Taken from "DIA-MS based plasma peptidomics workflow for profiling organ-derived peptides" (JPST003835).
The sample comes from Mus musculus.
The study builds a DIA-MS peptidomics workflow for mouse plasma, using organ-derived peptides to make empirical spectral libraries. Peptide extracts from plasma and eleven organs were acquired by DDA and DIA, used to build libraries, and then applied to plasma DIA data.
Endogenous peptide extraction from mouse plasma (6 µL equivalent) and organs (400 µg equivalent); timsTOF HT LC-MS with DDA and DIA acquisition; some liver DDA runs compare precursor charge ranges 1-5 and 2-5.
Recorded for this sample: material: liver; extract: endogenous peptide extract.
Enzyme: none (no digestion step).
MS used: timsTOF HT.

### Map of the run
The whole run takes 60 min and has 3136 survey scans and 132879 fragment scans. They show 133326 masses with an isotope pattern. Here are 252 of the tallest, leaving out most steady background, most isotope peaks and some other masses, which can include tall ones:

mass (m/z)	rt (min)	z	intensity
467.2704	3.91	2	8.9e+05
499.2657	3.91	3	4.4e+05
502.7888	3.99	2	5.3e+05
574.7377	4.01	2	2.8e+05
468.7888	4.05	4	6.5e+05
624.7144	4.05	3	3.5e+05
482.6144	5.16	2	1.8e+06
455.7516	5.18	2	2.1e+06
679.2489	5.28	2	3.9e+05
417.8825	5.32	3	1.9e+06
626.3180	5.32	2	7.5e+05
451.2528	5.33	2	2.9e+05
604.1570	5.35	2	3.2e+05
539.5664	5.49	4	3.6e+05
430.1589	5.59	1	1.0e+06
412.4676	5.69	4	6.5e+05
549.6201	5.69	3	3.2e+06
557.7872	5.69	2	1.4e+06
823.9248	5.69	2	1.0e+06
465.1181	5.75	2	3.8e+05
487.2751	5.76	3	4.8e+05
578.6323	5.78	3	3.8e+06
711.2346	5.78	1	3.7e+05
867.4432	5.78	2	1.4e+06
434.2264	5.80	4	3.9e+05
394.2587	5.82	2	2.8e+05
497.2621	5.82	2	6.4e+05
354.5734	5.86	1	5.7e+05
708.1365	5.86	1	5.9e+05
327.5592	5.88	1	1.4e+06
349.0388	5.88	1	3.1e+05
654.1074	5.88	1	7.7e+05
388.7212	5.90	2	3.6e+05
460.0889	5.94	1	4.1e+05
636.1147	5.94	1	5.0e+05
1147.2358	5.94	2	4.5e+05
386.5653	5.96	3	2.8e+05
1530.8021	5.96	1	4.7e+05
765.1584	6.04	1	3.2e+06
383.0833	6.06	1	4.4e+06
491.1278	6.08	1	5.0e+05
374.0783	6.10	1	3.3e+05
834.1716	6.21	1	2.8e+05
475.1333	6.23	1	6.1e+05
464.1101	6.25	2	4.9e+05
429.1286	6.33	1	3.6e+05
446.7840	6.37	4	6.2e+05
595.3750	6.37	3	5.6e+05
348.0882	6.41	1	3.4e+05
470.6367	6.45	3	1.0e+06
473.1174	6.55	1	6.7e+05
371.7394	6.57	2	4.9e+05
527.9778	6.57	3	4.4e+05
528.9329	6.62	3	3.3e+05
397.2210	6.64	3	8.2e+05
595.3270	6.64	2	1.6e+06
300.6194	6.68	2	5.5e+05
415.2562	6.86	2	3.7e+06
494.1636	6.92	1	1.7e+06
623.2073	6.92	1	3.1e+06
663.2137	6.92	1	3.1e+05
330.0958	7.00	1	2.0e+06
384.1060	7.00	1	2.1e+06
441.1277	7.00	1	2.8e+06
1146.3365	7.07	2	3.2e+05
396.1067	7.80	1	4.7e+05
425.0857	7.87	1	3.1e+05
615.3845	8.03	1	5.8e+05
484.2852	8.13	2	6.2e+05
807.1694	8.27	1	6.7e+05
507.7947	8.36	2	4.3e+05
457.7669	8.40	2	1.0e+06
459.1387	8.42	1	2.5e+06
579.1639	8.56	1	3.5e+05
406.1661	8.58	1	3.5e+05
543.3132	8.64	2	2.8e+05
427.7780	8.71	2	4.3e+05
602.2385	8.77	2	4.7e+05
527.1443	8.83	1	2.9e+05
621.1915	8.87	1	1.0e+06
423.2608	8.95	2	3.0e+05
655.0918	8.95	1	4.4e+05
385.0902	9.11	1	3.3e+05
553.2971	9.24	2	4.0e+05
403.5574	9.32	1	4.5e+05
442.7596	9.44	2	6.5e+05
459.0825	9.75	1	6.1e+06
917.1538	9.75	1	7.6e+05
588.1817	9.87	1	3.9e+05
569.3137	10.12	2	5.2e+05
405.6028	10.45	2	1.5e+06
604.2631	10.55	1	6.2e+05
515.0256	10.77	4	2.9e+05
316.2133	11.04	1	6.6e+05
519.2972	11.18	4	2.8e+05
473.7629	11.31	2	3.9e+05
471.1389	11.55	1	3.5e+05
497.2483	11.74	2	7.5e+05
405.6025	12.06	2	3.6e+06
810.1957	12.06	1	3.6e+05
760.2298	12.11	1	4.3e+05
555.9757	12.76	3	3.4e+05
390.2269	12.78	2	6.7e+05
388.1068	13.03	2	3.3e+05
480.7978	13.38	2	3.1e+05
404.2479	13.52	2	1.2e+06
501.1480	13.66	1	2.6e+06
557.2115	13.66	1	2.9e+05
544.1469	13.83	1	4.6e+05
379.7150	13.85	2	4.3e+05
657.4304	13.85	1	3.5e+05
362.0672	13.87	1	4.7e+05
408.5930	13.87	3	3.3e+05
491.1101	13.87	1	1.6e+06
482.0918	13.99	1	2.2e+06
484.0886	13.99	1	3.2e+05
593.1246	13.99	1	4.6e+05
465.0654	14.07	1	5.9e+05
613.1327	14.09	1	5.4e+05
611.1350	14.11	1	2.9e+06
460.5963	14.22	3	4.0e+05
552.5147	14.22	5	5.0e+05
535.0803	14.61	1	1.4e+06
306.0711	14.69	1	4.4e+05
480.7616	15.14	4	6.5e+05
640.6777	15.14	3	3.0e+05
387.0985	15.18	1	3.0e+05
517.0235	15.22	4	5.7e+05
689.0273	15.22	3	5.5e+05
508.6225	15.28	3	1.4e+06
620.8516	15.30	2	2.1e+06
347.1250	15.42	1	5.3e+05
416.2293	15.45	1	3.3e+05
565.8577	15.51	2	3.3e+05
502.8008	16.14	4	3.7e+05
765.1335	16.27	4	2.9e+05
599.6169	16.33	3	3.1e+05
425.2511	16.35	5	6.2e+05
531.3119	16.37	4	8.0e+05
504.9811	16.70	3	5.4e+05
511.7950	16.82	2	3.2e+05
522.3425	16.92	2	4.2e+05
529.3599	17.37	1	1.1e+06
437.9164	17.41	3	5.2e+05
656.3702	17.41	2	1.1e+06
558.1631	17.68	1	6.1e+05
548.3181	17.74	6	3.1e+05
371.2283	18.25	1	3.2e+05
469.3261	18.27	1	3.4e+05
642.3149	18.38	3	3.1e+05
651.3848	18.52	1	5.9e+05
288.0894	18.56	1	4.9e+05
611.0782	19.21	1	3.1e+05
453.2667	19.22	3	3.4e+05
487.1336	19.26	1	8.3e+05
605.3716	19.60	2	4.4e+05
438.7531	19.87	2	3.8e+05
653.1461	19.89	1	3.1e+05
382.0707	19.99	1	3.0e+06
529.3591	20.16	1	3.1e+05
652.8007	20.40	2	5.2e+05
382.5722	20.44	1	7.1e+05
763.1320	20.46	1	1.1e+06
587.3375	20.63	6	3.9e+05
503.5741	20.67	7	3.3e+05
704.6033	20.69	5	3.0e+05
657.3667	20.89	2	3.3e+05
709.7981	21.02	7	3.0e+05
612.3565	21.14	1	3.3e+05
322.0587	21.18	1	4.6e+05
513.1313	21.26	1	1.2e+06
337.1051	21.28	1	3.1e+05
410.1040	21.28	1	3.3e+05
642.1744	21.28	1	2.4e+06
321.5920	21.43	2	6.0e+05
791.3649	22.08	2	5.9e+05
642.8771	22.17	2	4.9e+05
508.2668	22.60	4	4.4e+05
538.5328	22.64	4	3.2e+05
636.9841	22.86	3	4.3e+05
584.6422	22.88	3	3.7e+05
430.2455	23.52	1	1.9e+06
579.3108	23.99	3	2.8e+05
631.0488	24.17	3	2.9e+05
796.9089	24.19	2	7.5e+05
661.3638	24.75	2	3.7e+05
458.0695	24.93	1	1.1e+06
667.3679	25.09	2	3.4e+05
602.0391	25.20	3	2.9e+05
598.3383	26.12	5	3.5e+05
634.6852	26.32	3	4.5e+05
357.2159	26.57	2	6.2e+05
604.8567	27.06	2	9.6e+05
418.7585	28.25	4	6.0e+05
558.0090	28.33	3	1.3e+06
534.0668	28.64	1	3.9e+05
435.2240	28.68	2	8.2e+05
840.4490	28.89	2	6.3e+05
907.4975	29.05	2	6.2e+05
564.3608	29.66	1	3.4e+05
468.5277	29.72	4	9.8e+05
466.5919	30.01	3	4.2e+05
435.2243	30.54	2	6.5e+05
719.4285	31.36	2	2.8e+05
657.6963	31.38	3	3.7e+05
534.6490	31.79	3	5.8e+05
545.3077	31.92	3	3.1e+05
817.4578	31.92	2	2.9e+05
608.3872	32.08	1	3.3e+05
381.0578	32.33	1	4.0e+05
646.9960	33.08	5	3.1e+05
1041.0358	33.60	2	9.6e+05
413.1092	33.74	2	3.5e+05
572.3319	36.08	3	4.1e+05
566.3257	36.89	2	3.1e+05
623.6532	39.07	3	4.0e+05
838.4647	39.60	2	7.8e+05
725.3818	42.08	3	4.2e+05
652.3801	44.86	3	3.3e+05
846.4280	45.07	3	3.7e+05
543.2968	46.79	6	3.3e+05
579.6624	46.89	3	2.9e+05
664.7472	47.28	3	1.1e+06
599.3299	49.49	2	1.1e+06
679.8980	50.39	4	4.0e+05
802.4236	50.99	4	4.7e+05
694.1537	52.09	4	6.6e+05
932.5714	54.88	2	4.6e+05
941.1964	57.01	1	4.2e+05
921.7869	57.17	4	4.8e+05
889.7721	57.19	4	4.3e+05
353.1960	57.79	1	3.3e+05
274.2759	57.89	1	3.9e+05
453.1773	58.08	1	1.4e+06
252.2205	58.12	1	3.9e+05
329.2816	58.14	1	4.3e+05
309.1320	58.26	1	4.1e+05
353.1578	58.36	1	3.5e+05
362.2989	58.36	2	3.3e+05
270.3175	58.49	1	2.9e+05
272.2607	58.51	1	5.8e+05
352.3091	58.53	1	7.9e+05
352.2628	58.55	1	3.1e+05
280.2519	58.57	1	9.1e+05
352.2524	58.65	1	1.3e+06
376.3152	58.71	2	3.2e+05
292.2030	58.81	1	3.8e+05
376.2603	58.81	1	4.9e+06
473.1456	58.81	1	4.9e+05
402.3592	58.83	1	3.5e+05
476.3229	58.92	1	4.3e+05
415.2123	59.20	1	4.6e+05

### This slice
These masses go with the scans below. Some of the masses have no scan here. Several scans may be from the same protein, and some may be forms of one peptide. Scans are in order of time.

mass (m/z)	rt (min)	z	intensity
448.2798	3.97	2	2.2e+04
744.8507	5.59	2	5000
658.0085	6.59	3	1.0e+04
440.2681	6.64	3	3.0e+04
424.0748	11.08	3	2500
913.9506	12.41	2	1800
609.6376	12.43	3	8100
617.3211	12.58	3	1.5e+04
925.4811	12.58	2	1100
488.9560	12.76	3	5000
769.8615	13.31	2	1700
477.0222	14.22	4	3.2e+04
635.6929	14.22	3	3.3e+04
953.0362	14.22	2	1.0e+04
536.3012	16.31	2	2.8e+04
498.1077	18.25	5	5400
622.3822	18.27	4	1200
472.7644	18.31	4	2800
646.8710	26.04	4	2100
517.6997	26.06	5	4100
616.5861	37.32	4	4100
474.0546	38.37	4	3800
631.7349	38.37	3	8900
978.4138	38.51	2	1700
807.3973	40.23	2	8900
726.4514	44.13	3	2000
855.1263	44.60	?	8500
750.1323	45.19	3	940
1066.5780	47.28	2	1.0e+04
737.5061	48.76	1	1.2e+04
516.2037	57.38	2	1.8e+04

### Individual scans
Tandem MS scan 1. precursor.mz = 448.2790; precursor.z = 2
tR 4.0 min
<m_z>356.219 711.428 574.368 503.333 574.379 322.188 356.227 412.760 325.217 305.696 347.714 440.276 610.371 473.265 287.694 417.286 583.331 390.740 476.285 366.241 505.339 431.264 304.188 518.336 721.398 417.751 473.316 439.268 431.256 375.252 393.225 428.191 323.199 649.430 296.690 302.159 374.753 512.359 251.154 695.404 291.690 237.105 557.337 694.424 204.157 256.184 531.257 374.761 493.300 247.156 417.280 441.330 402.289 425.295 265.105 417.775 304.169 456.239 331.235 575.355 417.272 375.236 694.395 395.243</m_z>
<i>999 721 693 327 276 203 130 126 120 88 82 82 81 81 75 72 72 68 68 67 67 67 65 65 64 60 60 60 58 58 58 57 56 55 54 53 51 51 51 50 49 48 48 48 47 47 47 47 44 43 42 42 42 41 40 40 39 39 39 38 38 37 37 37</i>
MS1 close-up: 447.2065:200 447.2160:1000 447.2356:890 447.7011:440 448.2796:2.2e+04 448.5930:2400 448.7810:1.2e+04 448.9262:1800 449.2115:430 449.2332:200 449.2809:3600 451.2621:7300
Fragment matches: 375.24 is y3 +RVT | 503.33 is y4 +K | 574.37 is y5 +A | 711.43 is y6 +H | 356.22 is y6 2+ | 412.76 is y7 2+ +I | 322.19 is b3 +AIH | 393.23 is b4 +A | 557.34 is y5-NH3 | 694.40 is y6-NH3 | 493.30 is int. HAKR
Peptide: AIHAKRVT [near certain, 99%]
Source protein: Histone H3.3 (H3-3a, P84244) (or a close relative)

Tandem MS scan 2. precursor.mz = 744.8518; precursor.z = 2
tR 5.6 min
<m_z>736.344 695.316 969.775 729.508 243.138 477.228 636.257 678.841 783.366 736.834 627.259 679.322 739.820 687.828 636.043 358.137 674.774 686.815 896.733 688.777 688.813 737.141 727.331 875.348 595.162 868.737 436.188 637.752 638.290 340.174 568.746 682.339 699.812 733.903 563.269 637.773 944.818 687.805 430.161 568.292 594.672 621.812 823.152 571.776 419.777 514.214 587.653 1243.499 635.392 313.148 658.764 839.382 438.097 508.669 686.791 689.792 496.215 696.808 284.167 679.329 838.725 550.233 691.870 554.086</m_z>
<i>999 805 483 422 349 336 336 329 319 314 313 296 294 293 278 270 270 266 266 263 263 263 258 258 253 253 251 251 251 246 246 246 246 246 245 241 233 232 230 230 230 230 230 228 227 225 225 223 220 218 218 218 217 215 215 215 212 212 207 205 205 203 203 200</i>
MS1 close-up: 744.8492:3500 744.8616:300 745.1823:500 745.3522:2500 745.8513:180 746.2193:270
Fragment matches: 477.23 is y4 | 695.32 is y13 2+ | 783.37 is b8 | 637.77 is y12-H2O 2+ | 686.79 is y13-NH3 2+ | 736.34 is precursor-NH3 2+
Peptide: VPSGQNAETQKTDN [toss-up, 60%]
Source protein: N-alpha-acetyltransferase 50 (Naa50, Q6PGB6), if the peptide is right

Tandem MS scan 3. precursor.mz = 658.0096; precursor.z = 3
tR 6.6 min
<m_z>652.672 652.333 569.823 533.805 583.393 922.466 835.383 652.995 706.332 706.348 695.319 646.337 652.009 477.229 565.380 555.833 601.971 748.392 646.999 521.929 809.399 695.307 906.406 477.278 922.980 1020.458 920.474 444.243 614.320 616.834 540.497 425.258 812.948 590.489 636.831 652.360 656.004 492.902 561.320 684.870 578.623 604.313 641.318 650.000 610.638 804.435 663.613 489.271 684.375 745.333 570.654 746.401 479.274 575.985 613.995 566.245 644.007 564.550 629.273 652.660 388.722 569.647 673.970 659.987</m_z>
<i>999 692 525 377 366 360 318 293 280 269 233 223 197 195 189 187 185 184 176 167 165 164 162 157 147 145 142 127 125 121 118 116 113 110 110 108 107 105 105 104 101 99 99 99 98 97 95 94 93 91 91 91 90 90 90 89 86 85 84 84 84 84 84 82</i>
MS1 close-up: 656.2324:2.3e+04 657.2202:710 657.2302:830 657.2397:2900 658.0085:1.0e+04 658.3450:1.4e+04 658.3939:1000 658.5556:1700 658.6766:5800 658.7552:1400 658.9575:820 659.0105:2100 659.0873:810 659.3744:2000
Fragment matches: 477.23 is y4 | 706.33 is y6 +TQ | 835.38 is y7 +E | 906.41 is y8 +A | 1020.46 is y9 +N | 695.32 is y13 2+ | 922.47 is y17 2+ | 583.39 is b5 | 533.81 is b10 2+ | 684.38 is b13 2+ +AET | 748.39 is b14 2+ +Q | 920.47 is b17 2+ +KTD | 566.25 is y10-NH3 2+ | 565.38 is b5-H2O | 652.01 is precursor-H2O 3+ | 652.33 is precursor-NH3 3+ | 652.67 is precursor-NH3 3+ iso1 | 684.87 is b13 2+ iso1
Peptide: KNLKVPSGQNAETQKTDN [near certain, 99%]
Source protein: N-alpha-acetyltransferase 50 (Naa50, Q6PGB6)

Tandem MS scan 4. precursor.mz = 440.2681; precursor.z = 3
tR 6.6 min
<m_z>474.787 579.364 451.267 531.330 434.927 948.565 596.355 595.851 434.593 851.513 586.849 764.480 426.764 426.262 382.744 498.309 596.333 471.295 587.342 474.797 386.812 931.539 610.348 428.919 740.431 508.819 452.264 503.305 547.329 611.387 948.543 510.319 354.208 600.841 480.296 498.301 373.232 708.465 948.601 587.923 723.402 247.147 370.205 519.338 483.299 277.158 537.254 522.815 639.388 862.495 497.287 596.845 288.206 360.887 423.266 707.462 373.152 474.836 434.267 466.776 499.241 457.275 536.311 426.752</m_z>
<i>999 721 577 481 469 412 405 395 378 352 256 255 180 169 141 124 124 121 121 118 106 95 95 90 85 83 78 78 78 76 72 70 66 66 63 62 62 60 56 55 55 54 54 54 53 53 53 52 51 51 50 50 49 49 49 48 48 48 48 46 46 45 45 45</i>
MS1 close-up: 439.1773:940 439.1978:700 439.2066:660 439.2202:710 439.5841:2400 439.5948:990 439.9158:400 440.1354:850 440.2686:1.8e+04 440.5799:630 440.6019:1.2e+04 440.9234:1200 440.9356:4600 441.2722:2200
Fragment matches: 288.21 is y2 +LR | 451.27 is y3 +Y | 579.36 is y4 +K | 707.46 is y5 +K | 764.48 is y6 +G | 382.74 is y6 2+ | 851.51 is y7 +S | 426.26 is y7 2+ | 948.57 is y8 +P | 474.79 is y8 2+ | 531.33 is y9 2+ +L | 595.85 is y10 2+ +E | 740.43 is b7 | 931.54 is y8-NH3 | 522.82 is y9-NH3 2+ | 586.85 is y10-H2O 2+ | 587.34 is y10-NH3 2+ | 354.21 is b3-NH3 | 723.40 is b7-NH3 | 434.27 is precursor-H2O 3+ | 434.59 is precursor-NH3 3+ | 277.16 is int. YL | 498.31 is int. PSGKK | 426.76 is y7 2+ iso1 | 434.93 is precursor-NH3 3+ iso1 | 596.36 is y10 2+ iso1
Peptide: KELPSGKKYLR [near certain, 99%]
Source protein: Peroxiredoxin-6 (Prdx6, O08709)

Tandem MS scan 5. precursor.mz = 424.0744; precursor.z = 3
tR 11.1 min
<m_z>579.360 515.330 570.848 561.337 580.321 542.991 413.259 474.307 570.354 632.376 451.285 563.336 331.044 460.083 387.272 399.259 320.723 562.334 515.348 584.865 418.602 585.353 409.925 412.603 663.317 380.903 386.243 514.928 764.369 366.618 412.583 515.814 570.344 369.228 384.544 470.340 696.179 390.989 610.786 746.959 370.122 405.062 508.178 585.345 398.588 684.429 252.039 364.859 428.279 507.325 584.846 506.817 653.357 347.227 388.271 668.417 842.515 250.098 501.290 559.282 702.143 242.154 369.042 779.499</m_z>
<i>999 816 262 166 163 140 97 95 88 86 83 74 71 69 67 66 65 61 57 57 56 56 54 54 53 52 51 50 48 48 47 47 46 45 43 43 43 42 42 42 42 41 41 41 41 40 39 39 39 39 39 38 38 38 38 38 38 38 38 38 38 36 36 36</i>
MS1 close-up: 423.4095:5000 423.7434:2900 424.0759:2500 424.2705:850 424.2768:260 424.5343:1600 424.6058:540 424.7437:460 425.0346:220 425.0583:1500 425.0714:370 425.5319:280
Fragment matches: -
Peptide: not identified

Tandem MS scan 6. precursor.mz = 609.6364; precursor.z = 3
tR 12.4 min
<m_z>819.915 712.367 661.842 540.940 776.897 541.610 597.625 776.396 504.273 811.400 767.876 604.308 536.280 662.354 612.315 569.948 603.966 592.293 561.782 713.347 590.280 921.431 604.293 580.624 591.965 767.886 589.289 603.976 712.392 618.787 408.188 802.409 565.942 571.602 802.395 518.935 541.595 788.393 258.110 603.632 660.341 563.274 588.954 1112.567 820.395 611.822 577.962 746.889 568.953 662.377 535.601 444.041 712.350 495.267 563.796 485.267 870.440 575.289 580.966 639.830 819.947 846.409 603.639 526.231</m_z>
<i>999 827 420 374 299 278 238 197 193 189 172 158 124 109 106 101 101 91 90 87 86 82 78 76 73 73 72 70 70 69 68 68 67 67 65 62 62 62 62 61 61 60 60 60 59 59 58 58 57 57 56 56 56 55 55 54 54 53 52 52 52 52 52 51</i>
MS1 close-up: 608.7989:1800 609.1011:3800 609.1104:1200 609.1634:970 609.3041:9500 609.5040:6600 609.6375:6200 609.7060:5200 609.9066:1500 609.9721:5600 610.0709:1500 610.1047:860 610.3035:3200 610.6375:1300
Fragment matches: 408.19 is y3 +NFQ | 536.28 is y4 +K | 504.27 is y8 2+ | 561.78 is y9 2+ +D | 661.84 is y11 2+ +TV | 712.37 is y12 2+ +T | 776.40 is y13 2+ +Q | 819.92 is y14 2+ +S | 870.44 is y15 2+ +T | 580.62 is y15 3+ | 495.27 is y8-H2O 2+ | 767.88 is y13-NH3 2+ | 811.40 is y14-NH3 2+ | 258.11 is b3-H2O | 603.63 is precursor-H2O 3+ | 603.97 is precursor-NH3 3+ | 776.90 is y13 2+ iso1
Peptide: STSQTTVDSREVKNFQ [near certain, 99%]
Source protein: Ubiquinone biosynthesis O-methyltransferase, mitochondrial (Coq3, Q8BMS4)

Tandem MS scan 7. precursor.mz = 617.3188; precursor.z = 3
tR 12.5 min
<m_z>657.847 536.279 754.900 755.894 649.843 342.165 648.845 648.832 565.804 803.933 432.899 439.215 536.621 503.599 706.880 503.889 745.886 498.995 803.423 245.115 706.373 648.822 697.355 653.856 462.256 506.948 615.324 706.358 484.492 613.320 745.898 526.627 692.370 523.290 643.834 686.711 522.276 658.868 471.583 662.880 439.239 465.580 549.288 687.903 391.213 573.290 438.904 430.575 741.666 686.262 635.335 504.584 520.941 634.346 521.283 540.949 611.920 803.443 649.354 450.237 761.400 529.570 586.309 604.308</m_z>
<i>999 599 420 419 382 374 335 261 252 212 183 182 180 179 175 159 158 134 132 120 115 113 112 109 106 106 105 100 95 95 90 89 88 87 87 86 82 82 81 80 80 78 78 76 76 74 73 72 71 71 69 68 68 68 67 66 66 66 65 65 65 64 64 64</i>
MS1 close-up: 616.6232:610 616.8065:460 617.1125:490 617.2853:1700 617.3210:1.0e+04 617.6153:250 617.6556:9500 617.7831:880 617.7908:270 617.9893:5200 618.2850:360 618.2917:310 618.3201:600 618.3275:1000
Fragment matches: 245.12 is y2 +PE | 342.17 is y3 +P | 439.22 is y4 +P | 536.28 is y5 +P | 391.21 is b3 +AYR | 522.28 is b10 2+ | 565.80 is b11 2+ +S | 657.85 is b13 2+ +PS | 706.37 is b14 2+ +P | 754.90 is b15 2+ +P | 803.42 is b16 2+ +P | 648.85 is b13-H2O 2+ | 697.36 is b14-H2O 2+ | 745.89 is b15-H2O 2+ | 706.88 is b14 2+ iso1
Peptide: AYRTPKSPAASPSPPPPE [very likely, 90%]
Source protein: Phosphatidylcholine-sterol acyltransferase (Lcat, P16301)

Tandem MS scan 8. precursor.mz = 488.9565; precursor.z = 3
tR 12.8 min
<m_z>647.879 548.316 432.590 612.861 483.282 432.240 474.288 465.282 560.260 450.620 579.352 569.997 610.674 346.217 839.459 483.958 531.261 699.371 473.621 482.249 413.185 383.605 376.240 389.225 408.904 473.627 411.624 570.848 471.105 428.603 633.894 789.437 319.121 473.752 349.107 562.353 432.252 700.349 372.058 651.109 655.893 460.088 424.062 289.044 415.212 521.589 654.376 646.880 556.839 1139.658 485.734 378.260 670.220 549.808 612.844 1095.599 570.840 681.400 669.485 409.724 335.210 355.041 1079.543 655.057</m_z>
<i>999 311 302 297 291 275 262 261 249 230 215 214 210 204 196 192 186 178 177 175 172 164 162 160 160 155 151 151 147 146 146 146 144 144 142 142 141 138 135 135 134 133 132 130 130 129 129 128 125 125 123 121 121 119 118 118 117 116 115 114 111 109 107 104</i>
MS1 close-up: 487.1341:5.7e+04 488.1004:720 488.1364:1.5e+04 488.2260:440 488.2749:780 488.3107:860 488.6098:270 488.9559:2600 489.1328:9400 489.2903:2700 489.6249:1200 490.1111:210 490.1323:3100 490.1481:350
Fragment matches: 839.46 is y6 | 1095.60 is y8 +KQ | 548.32 is y8 2+ | 647.88 is y10 2+ +AK | 432.25 is y10 3+ | 562.35 is b10 2+ | 646.88 is b11-NH3 2+ | 483.28 is precursor-NH3 3+
Peptide: AVAKKQIDRLWH [very likely, 85%]
Source protein: Alanine--glyoxylate aminotransferase 2, mitochondrial (Agxt2, Q3UEG6)

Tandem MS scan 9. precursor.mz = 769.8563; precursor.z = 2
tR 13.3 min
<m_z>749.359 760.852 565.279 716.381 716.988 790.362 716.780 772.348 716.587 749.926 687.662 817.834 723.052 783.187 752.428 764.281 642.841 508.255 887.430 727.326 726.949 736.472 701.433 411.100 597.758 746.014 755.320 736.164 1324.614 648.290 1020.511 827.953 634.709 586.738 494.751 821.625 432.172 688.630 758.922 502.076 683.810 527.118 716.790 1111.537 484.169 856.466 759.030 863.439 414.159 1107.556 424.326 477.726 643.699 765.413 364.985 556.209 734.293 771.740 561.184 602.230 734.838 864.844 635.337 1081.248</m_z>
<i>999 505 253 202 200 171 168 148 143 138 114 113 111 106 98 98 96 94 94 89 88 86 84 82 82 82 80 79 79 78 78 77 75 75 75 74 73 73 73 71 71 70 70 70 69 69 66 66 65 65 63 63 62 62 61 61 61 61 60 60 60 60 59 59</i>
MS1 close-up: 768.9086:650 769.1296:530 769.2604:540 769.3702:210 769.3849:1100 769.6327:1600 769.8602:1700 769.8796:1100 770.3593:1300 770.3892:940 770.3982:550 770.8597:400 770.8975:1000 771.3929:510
Fragment matches: 508.26 is y5 | 565.28 is y6 +G | 749.36 is y8 +PS | 1020.51 is y11 +GTL | 1107.56 is y12 +S | 432.17 is b4 | 790.36 is b8 | 887.43 is b9 +P | 414.16 is b4-H2O | 772.35 is b8-H2O | 760.85 is precursor-H2O 2+
Peptide: QSSESGTLPSGPPGHT [very likely, 90%]
Source protein: Protein NDRG2 (Ndrg2, Q9QYG0)

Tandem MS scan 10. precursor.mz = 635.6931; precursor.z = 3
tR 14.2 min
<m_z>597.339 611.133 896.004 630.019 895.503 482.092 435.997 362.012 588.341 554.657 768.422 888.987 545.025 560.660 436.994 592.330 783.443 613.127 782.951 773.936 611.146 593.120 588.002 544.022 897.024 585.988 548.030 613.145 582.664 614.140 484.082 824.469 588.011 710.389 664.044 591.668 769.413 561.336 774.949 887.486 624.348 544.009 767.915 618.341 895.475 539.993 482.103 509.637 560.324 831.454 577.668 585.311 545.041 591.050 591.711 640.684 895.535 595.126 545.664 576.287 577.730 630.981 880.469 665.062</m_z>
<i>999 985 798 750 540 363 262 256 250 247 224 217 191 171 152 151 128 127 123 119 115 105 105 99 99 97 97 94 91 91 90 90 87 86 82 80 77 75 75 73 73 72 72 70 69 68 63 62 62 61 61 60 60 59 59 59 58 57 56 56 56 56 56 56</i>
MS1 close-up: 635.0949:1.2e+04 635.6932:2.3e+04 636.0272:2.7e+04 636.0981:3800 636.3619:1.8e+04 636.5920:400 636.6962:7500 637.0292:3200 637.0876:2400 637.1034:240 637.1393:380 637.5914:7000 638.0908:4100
Relative to scan 4, the neutral mass is about 586.27 Da heavier. Moved by the same mass, divided by the ion's charge: that scan's y8 2+ to 767.92 (y13 2+ here), y9 2+ to 824.47 (y14 2+ here), y10 2+ to 888.99 (y15 2+ here).
Fragment matches: 767.92 is y13 2+ | 824.47 is y14 2+ +L | 888.99 is y15 2+ +E | 782.95 is b13 2+ | 895.50 is b15 2+ +PQ | 710.39 is y12-H2O 2+ | 880.47 is y15-NH3 2+ | 773.94 is b13-H2O 2+ | 630.02 is precursor-NH3 3+ | 896.00 is b15 2+ iso1
Peptide: KELPSGKKYLRYTPQP [very likely, 90%]
Source protein: Peroxiredoxin-6 (Prdx6, O08709)

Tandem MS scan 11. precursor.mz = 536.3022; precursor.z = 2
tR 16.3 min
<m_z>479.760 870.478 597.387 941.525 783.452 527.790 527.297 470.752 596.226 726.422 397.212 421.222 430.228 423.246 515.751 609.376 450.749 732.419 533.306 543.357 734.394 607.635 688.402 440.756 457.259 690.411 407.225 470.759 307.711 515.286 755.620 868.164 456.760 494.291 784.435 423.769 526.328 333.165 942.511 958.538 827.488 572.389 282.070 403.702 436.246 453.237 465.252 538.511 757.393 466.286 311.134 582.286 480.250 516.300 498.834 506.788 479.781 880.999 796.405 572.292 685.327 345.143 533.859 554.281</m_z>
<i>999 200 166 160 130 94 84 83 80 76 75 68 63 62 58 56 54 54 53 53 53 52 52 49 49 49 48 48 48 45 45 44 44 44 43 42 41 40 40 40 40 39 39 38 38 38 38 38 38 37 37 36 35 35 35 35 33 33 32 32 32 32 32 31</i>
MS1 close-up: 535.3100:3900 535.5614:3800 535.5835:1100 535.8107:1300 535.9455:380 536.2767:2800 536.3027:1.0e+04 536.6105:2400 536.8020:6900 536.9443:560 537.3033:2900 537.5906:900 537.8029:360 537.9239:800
Fragment matches: 307.71 is y5 2+ | 958.54 is y9 | 479.78 is y9 2+ | 685.33 is b7 | 421.22 is b8 2+ +R | 470.75 is b9 2+ +V | 597.39 is y5-NH3 | 726.42 is y6-NH3 | 783.45 is y7-NH3 | 870.48 is y8-NH3 | 941.53 is y9-NH3 | 311.13 is b4-H2O | 527.30 is precursor-H2O 2+ | 527.79 is precursor-NH3 2+ | 345.14 is int. ASGE
Peptide: (+42.01)-AASGEARRVL [near certain, 99%]
Source protein: Dihydropteridine reductase (Qdpr, Q8BVI4)

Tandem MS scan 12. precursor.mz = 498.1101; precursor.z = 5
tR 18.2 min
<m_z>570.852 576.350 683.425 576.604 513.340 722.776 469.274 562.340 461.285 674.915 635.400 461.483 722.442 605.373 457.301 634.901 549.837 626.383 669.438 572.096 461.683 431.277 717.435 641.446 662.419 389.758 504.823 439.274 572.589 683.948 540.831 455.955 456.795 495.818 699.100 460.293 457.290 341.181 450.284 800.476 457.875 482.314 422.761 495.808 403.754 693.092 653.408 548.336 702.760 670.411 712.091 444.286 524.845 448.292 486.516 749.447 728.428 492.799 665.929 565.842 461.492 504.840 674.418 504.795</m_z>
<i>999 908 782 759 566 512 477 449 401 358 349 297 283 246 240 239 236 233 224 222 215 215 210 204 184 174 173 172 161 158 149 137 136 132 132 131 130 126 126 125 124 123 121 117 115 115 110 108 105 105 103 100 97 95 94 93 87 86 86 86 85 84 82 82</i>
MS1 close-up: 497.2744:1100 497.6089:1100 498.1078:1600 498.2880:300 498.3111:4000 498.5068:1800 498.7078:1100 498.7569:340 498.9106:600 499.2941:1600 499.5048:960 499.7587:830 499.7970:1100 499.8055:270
Fragment matches: 456.80 is y7 2+ | 513.34 is y8 2+ +I | 570.85 is y9 2+ +D | 634.90 is y10 2+ +K | 683.43 is y11 2+ +P | 455.96 is y11 3+ | 722.44 is y18 3+ | 461.29 is y19 5+ +H | 439.27 is b8 2+ | 495.82 is b9 2+ +I | 504.82 is y8-NH3 2+ | 562.34 is y9-NH3 2+ | 626.38 is y10-NH3 2+ | 674.42 is y11-H2O 2+ | 674.92 is y11-NH3 2+ | 341.18 is int. PKD | 450.28 is int. IHAK | 461.48 is y19 5+ iso1 | 461.68 is y19 5+ iso2 | 635.40 is y10 2+ iso1 | 722.78 is y18 3+ iso1
Peptide: AIHAKRVTIMPKDIQLARRIR [very likely, 90%]
Source protein: Histone H3.3 (H3-3a, P84244) (or a close relative)

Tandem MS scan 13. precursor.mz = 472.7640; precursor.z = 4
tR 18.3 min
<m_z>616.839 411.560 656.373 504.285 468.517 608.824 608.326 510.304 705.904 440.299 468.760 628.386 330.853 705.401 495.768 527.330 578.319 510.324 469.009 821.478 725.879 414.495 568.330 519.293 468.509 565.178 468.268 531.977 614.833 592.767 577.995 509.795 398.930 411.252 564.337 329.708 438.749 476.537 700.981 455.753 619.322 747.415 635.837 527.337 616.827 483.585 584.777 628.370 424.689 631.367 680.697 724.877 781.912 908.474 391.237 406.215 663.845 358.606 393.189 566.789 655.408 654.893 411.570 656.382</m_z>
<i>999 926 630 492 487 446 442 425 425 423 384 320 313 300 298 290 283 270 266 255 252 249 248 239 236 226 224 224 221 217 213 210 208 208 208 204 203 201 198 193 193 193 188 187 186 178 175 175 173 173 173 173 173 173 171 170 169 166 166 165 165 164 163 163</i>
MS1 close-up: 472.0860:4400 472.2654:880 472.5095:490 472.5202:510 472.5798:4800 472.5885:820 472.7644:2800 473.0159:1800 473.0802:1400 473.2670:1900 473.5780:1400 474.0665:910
Fragment matches: 391.24 is y5 2+ | 455.75 is y6 2+ +E | 504.29 is y7 2+ +P | 616.84 is y9 2+ +PQ | 411.56 is y9 3+ | 724.88 is y11 2+ +SE | 483.59 is y11 3+ | 440.30 is b4 | 527.33 is b5 +S | 656.37 is b6 +E | 608.33 is y4-NH3 | 495.77 is y7-NH3 2+ | 510.30 is b5-NH3 | 468.27 is precursor-H2O 4+ | 468.51 is precursor-NH3 4+ | 468.52 is precursor-H2O 4+ iso1 | 468.76 is precursor-NH3 4+ iso1 | 469.01 is precursor-NH3 4+ iso2
Peptide: RVALSEPQPERRFFR [very likely, 90%]
Source protein: Serrate RNA effector molecule homolog (Srrt, Q99MR6)

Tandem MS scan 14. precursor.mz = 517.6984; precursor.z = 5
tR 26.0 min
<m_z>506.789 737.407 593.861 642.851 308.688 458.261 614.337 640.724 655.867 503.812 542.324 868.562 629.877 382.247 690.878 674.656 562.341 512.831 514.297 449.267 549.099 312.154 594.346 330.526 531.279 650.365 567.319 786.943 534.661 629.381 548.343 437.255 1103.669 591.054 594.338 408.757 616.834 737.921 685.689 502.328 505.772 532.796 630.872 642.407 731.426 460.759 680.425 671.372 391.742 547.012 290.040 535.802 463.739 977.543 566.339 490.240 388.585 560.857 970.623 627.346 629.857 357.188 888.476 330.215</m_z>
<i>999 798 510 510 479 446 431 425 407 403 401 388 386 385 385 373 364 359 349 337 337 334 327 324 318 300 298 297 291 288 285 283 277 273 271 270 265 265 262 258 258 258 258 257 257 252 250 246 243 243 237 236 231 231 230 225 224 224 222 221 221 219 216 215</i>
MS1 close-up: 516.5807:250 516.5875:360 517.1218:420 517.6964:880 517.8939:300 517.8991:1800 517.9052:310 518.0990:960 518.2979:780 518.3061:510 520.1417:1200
Fragment matches: 382.25 is y3 +LLH | 593.86 is y9 2+ | 629.38 is y10 2+ +A | 737.41 is y12 2+ +DT | 786.94 is y13 2+ +V | 458.26 is b8 2+ | 506.79 is b9 2+ +P | 503.81 is y8-NH3 2+ | 690.88 is b13-H2O 2+ | 514.30 is precursor-NH3 5+ | 312.15 is int. PVD | 531.28 is int. HKQH
Peptide: AIHKQHLSPVDTAYFRKPLLLH [very likely, 90%]
Source protein: Alanine--glyoxylate aminotransferase 2, mitochondrial (Agxt2, Q3UEG6)

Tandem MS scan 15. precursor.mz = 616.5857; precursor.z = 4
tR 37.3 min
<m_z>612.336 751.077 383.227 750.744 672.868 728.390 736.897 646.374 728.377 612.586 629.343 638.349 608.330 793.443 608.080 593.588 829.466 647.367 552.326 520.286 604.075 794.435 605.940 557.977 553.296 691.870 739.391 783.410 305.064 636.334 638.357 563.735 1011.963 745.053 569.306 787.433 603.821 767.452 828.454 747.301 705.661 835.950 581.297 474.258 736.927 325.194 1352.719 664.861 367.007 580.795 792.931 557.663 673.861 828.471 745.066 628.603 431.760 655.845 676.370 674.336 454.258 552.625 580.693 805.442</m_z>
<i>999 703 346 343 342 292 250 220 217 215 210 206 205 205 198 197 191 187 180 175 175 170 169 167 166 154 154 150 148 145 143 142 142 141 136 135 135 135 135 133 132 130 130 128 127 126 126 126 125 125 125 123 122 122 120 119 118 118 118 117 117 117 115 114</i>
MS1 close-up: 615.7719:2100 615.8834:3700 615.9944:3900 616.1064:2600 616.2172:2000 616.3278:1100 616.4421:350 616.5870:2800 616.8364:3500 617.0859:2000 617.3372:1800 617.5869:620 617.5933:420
Fragment matches: 553.30 is y4 | 828.45 is y6 +FK | 672.87 is y11 2+ | 736.90 is y12 2+ +Q | 787.43 is y13 2+ +T | 835.95 is y14 2+ +P | 750.74 is y18 3+ | 646.37 is b5 | 793.44 is b6 +F | 728.39 is y12-NH3 2+ | 629.34 is b5-NH3 | 612.34 is precursor-NH3 4+ | 612.59 is precursor-NH3 4+ iso1 | 751.08 is y18 3+ iso1
Peptide: NVIRYFPTQALNFAFKDKYK [very likely, 90%]
Source protein: ADP/ATP translocase 2 (Slc25a5, P51881) (or a close relative)

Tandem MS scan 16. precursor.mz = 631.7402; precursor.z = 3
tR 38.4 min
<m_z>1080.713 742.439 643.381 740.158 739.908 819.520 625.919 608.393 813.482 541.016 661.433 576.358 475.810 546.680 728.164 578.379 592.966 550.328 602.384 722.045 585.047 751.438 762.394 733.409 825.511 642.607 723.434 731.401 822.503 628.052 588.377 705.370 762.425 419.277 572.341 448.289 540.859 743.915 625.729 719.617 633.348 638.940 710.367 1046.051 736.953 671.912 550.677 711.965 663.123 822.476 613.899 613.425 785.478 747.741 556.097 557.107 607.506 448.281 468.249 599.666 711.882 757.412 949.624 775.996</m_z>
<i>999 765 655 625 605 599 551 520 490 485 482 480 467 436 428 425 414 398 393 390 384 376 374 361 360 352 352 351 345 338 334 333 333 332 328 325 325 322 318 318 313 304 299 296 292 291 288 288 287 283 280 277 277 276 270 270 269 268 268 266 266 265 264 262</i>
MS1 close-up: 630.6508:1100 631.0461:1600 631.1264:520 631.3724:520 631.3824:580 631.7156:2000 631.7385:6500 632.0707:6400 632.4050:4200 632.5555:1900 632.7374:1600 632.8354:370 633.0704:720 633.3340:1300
Fragment matches: 1080.71 is y9 | 540.86 is y9 2+ | 625.92 is y11 2+ +VA | 661.43 is y12 2+ +A | 711.97 is y13 2+ +T | 776.00 is y14 2+ +K | 819.52 is y15 2+ +S | 546.68 is y15 3+ | 572.34 is b6 | 643.38 is b7 +A | 742.44 is b8 +V | 813.48 is b9 +A | 625.73 is precursor-H2O 3+
Peptide: AAISKTAVAPIERVKLLL [very likely, 90%]
Source protein: ADP/ATP translocase 2 (Slc25a5, P51881)

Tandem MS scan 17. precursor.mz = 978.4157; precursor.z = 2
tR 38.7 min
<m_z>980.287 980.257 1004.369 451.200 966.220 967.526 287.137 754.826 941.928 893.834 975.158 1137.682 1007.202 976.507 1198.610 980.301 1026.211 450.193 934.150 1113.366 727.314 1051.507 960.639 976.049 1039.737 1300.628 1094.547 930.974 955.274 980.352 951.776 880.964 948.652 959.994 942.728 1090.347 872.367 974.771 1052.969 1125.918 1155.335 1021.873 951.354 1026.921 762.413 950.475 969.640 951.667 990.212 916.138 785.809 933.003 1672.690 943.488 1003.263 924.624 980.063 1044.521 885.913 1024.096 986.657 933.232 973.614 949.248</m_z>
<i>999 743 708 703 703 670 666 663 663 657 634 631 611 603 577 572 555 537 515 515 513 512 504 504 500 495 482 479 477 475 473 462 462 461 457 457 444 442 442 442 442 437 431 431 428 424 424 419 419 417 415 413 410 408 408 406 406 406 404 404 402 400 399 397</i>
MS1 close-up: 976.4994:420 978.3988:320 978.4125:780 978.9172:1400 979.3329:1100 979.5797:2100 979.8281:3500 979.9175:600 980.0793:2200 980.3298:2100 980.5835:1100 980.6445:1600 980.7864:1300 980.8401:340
Fragment matches: -
Peptide: unknown

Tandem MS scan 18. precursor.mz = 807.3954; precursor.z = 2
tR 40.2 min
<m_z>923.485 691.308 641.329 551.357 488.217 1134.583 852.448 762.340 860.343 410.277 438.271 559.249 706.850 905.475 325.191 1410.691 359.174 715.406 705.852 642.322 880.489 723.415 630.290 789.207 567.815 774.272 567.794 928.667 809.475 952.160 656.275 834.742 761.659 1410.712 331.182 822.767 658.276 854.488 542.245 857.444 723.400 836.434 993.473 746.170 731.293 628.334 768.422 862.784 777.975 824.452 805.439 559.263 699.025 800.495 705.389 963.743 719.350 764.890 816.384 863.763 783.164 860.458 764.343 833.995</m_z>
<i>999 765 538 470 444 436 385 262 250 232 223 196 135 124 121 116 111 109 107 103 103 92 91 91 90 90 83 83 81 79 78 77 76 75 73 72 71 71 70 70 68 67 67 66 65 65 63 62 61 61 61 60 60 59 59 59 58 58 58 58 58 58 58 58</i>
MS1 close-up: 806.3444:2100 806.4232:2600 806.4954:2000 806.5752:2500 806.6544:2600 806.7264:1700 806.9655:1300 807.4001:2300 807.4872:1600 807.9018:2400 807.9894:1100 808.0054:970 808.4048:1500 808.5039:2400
Fragment matches: 691.31 is y6 | 762.34 is y7 +A | 325.19 is b4 | 438.27 is b5 +L | 551.36 is b6 +L | 723.40 is b8 +GD | 852.45 is b9 +E | 923.49 is b10 +A | 1134.58 is b12 +PN | 1410.69 is b14 +FE | 705.39 is b8-H2O | 905.48 is b10-H2O | 410.28 is a5 | 824.45 is a9 | 359.17 is int. PNF | 488.22 is int. PNFE | 559.25 is int. PNFEA
Peptide: PGGLLLGDEAPNFEAN [near certain, 99%]
Source protein: Peroxiredoxin-6 (Prdx6, O08709)

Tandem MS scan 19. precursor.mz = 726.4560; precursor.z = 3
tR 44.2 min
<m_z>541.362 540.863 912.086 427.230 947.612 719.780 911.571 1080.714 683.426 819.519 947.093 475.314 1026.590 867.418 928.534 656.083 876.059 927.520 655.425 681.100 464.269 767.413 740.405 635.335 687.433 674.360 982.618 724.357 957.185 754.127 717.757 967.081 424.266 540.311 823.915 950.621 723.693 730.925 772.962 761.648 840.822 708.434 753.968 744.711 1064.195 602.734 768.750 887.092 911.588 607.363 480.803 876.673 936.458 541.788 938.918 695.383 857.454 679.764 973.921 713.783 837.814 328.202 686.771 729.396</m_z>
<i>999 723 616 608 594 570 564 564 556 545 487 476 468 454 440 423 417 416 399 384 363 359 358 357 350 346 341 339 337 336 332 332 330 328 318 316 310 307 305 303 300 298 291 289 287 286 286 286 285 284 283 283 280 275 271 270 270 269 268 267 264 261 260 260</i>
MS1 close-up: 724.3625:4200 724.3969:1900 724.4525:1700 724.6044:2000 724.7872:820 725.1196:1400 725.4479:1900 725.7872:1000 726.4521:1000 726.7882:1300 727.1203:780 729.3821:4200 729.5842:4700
Relative to scan 16, the neutral mass is about 284.15 Da heavier. Shared peaks include that scan's y9, y9 2+ and y15 2+. Moved by the same mass: scan 16's b7 to 927.52 (b11 here), b8 to 1026.59 (b12 here).
Fragment matches: 1080.71 is y9 | 540.86 is y9 2+ | 819.52 is y15 2+ | 876.06 is y16 2+ +I | 911.59 is y17 2+ +A | 947.09 is y18 2+ +A | 982.62 is y19 2+ +A | 427.23 is b6 | 540.31 is b7 +I | 927.52 is b11 | 464.27 is b11 2+ | 1026.59 is b12 +V | 967.08 is b20 2+ | 912.09 is y17 2+ iso1
Peptide: GGVAAAISKTAVAPIERVKLLL [very likely, 90%]
Source protein: ADP/ATP translocase 2 (Slc25a5, P51881)

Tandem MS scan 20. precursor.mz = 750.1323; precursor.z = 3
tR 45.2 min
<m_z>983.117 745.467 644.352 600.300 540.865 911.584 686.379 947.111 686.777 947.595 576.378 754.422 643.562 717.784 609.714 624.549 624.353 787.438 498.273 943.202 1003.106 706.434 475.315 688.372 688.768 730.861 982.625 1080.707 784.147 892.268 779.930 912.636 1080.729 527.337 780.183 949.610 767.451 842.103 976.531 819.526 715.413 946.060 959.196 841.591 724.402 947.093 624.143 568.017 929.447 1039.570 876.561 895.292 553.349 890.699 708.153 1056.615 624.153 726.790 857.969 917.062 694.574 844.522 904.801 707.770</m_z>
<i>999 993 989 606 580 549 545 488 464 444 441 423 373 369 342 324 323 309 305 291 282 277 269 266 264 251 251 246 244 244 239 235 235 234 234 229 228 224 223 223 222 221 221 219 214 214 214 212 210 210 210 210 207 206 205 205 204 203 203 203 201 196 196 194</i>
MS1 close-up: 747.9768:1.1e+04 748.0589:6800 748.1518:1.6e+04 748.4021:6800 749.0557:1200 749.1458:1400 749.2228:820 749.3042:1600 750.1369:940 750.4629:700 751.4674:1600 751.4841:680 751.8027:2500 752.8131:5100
Against scan 19, this peptide measures about 71.03 Da heavier. Shared peaks include that scan's y9, y9 2+, y15 2+, y17 2+, y18 2+ and y19 2+.
Fragment matches: 1080.71 is y9 | 540.87 is y9 2+ | 576.38 is y10 2+ +A | 819.53 is y15 2+ | 911.58 is y17 2+ +AI | 947.09 is y18 2+ +A | 982.63 is y19 2+ +A | 498.27 is b7 | 754.42 is b17 2+ | 946.06 is b20 2+ +RVK | 624.35 is b15-H2O 2+ | 947.60 is y18 2+ iso1
Peptide: AGGVAAAISKTAVAPIERVKLLL [very likely, 90%]
Source protein: ADP/ATP translocase 2 (Slc25a5, P51881)

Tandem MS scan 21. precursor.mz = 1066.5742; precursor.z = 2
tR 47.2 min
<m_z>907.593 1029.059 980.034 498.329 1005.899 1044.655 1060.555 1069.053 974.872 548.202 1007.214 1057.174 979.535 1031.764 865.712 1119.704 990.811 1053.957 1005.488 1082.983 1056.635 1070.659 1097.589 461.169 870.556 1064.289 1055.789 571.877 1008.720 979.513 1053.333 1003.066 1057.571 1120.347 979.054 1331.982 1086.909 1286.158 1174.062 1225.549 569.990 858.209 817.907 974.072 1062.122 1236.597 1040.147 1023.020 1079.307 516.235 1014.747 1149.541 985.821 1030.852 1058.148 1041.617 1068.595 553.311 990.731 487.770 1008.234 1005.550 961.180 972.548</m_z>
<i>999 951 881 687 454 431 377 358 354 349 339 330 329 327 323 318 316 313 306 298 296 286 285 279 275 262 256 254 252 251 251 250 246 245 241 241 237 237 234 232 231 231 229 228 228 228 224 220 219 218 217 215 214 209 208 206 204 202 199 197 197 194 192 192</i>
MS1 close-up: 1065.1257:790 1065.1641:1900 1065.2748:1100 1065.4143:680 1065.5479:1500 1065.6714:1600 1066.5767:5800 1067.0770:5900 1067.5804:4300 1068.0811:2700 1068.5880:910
Fragment matches: 498.33 is y5 | 907.59 is y9 | 1044.66 is y10 +H | 461.17 is b4 | 548.20 is b5 +S | 1225.55 is b11 | 817.91 is b15 2+ | 1029.06 is b19 2+ | 1057.57 is precursor-H2O 2+
Peptide: (+42.01)-ATDMSQGELIHPKALPLIVG [very likely, 90%]
Source protein: Heterochromatin protein 1-binding protein 3 (Hp1bp3, Q3TEA8)

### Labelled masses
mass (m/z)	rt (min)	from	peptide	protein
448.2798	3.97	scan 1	AIHAKRVT	H3-3a (or a close relative)
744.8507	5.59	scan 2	VPSGQNAETQKTDN (uncertain)	Naa50, if the peptide is right
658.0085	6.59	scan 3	KNLKVPSGQNAETQKTDN	Naa50
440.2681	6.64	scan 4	KELPSGKKYLR	Prdx6
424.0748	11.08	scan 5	unlabelled	-
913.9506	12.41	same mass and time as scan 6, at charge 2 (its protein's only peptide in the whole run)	STSQTTVDSREVKNFQ	Coq3 (rests on one peptide)
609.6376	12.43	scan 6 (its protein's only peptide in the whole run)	STSQTTVDSREVKNFQ	Coq3 (rests on one peptide)
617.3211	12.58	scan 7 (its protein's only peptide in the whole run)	AYRTPKSPAASPSPPPPE	Lcat (rests on one peptide)
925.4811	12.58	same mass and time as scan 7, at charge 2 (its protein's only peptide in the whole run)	AYRTPKSPAASPSPPPPE	Lcat (rests on one peptide)
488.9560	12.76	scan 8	AVAKKQIDRLWH	Agxt2
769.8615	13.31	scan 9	QSSESGTLPSGPPGHT	Ndrg2
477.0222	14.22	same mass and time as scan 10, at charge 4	KELPSGKKYLRYTPQP	Prdx6
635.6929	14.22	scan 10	KELPSGKKYLRYTPQP	Prdx6
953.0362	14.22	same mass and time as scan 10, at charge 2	KELPSGKKYLRYTPQP	Prdx6
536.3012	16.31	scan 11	(+42.01)-AASGEARRVL	Qdpr
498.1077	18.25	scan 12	AIHAKRVTIMPKDIQLARRIR	H3-3a (or a close relative)
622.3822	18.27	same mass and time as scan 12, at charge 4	AIHAKRVTIMPKDIQLARRIR	H3-3a (or a close relative)
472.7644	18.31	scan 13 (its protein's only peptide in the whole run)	RVALSEPQPERRFFR	Srrt (rests on one peptide)
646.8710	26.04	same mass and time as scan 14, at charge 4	AIHKQHLSPVDTAYFRKPLLLH	Agxt2
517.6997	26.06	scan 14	AIHKQHLSPVDTAYFRKPLLLH	Agxt2
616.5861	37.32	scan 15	NVIRYFPTQALNFAFKDKYK	Slc25a5 (or a close relative)
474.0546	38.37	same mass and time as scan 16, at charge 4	AAISKTAVAPIERVKLLL	Slc25a5
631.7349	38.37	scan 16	AAISKTAVAPIERVKLLL	Slc25a5
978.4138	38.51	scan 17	unlabelled	-
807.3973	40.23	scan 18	PGGLLLGDEAPNFEAN	Prdx6
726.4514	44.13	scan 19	GGVAAAISKTAVAPIERVKLLL	Slc25a5
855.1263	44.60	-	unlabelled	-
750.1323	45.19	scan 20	AGGVAAAISKTAVAPIERVKLLL	Slc25a5
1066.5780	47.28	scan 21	(+42.01)-ATDMSQGELIHPKALPLIVG	Hp1bp3
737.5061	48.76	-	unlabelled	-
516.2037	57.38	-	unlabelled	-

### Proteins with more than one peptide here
- Scans 1 and 12: 2 peptides of Histone H3.3 (H3-3a, P84244). These scans cover residues 112-132 of its 136 residues. Each could also come from a close relative.
- Scans 4, 10 and 18: 3 peptides of Peroxiredoxin-6 (Prdx6, O08709). These scans cover residues 2-17 and 209-224 of its 224 residues.
- Scans 8 and 14: 2 peptides of Alanine--glyoxylate aminotransferase 2, mitochondrial (Agxt2, Q3UEG6). These scans cover residues 67-88 and 124-135 of its 513 residues.
- Scans 15, 16, 19 and 20: 4 peptides of ADP/ATP translocase 2 (Slc25a5, P51881). These scans cover residues 14-36 and 77-96 of its 298 residues. 1 of the peptides could also come from a close relative.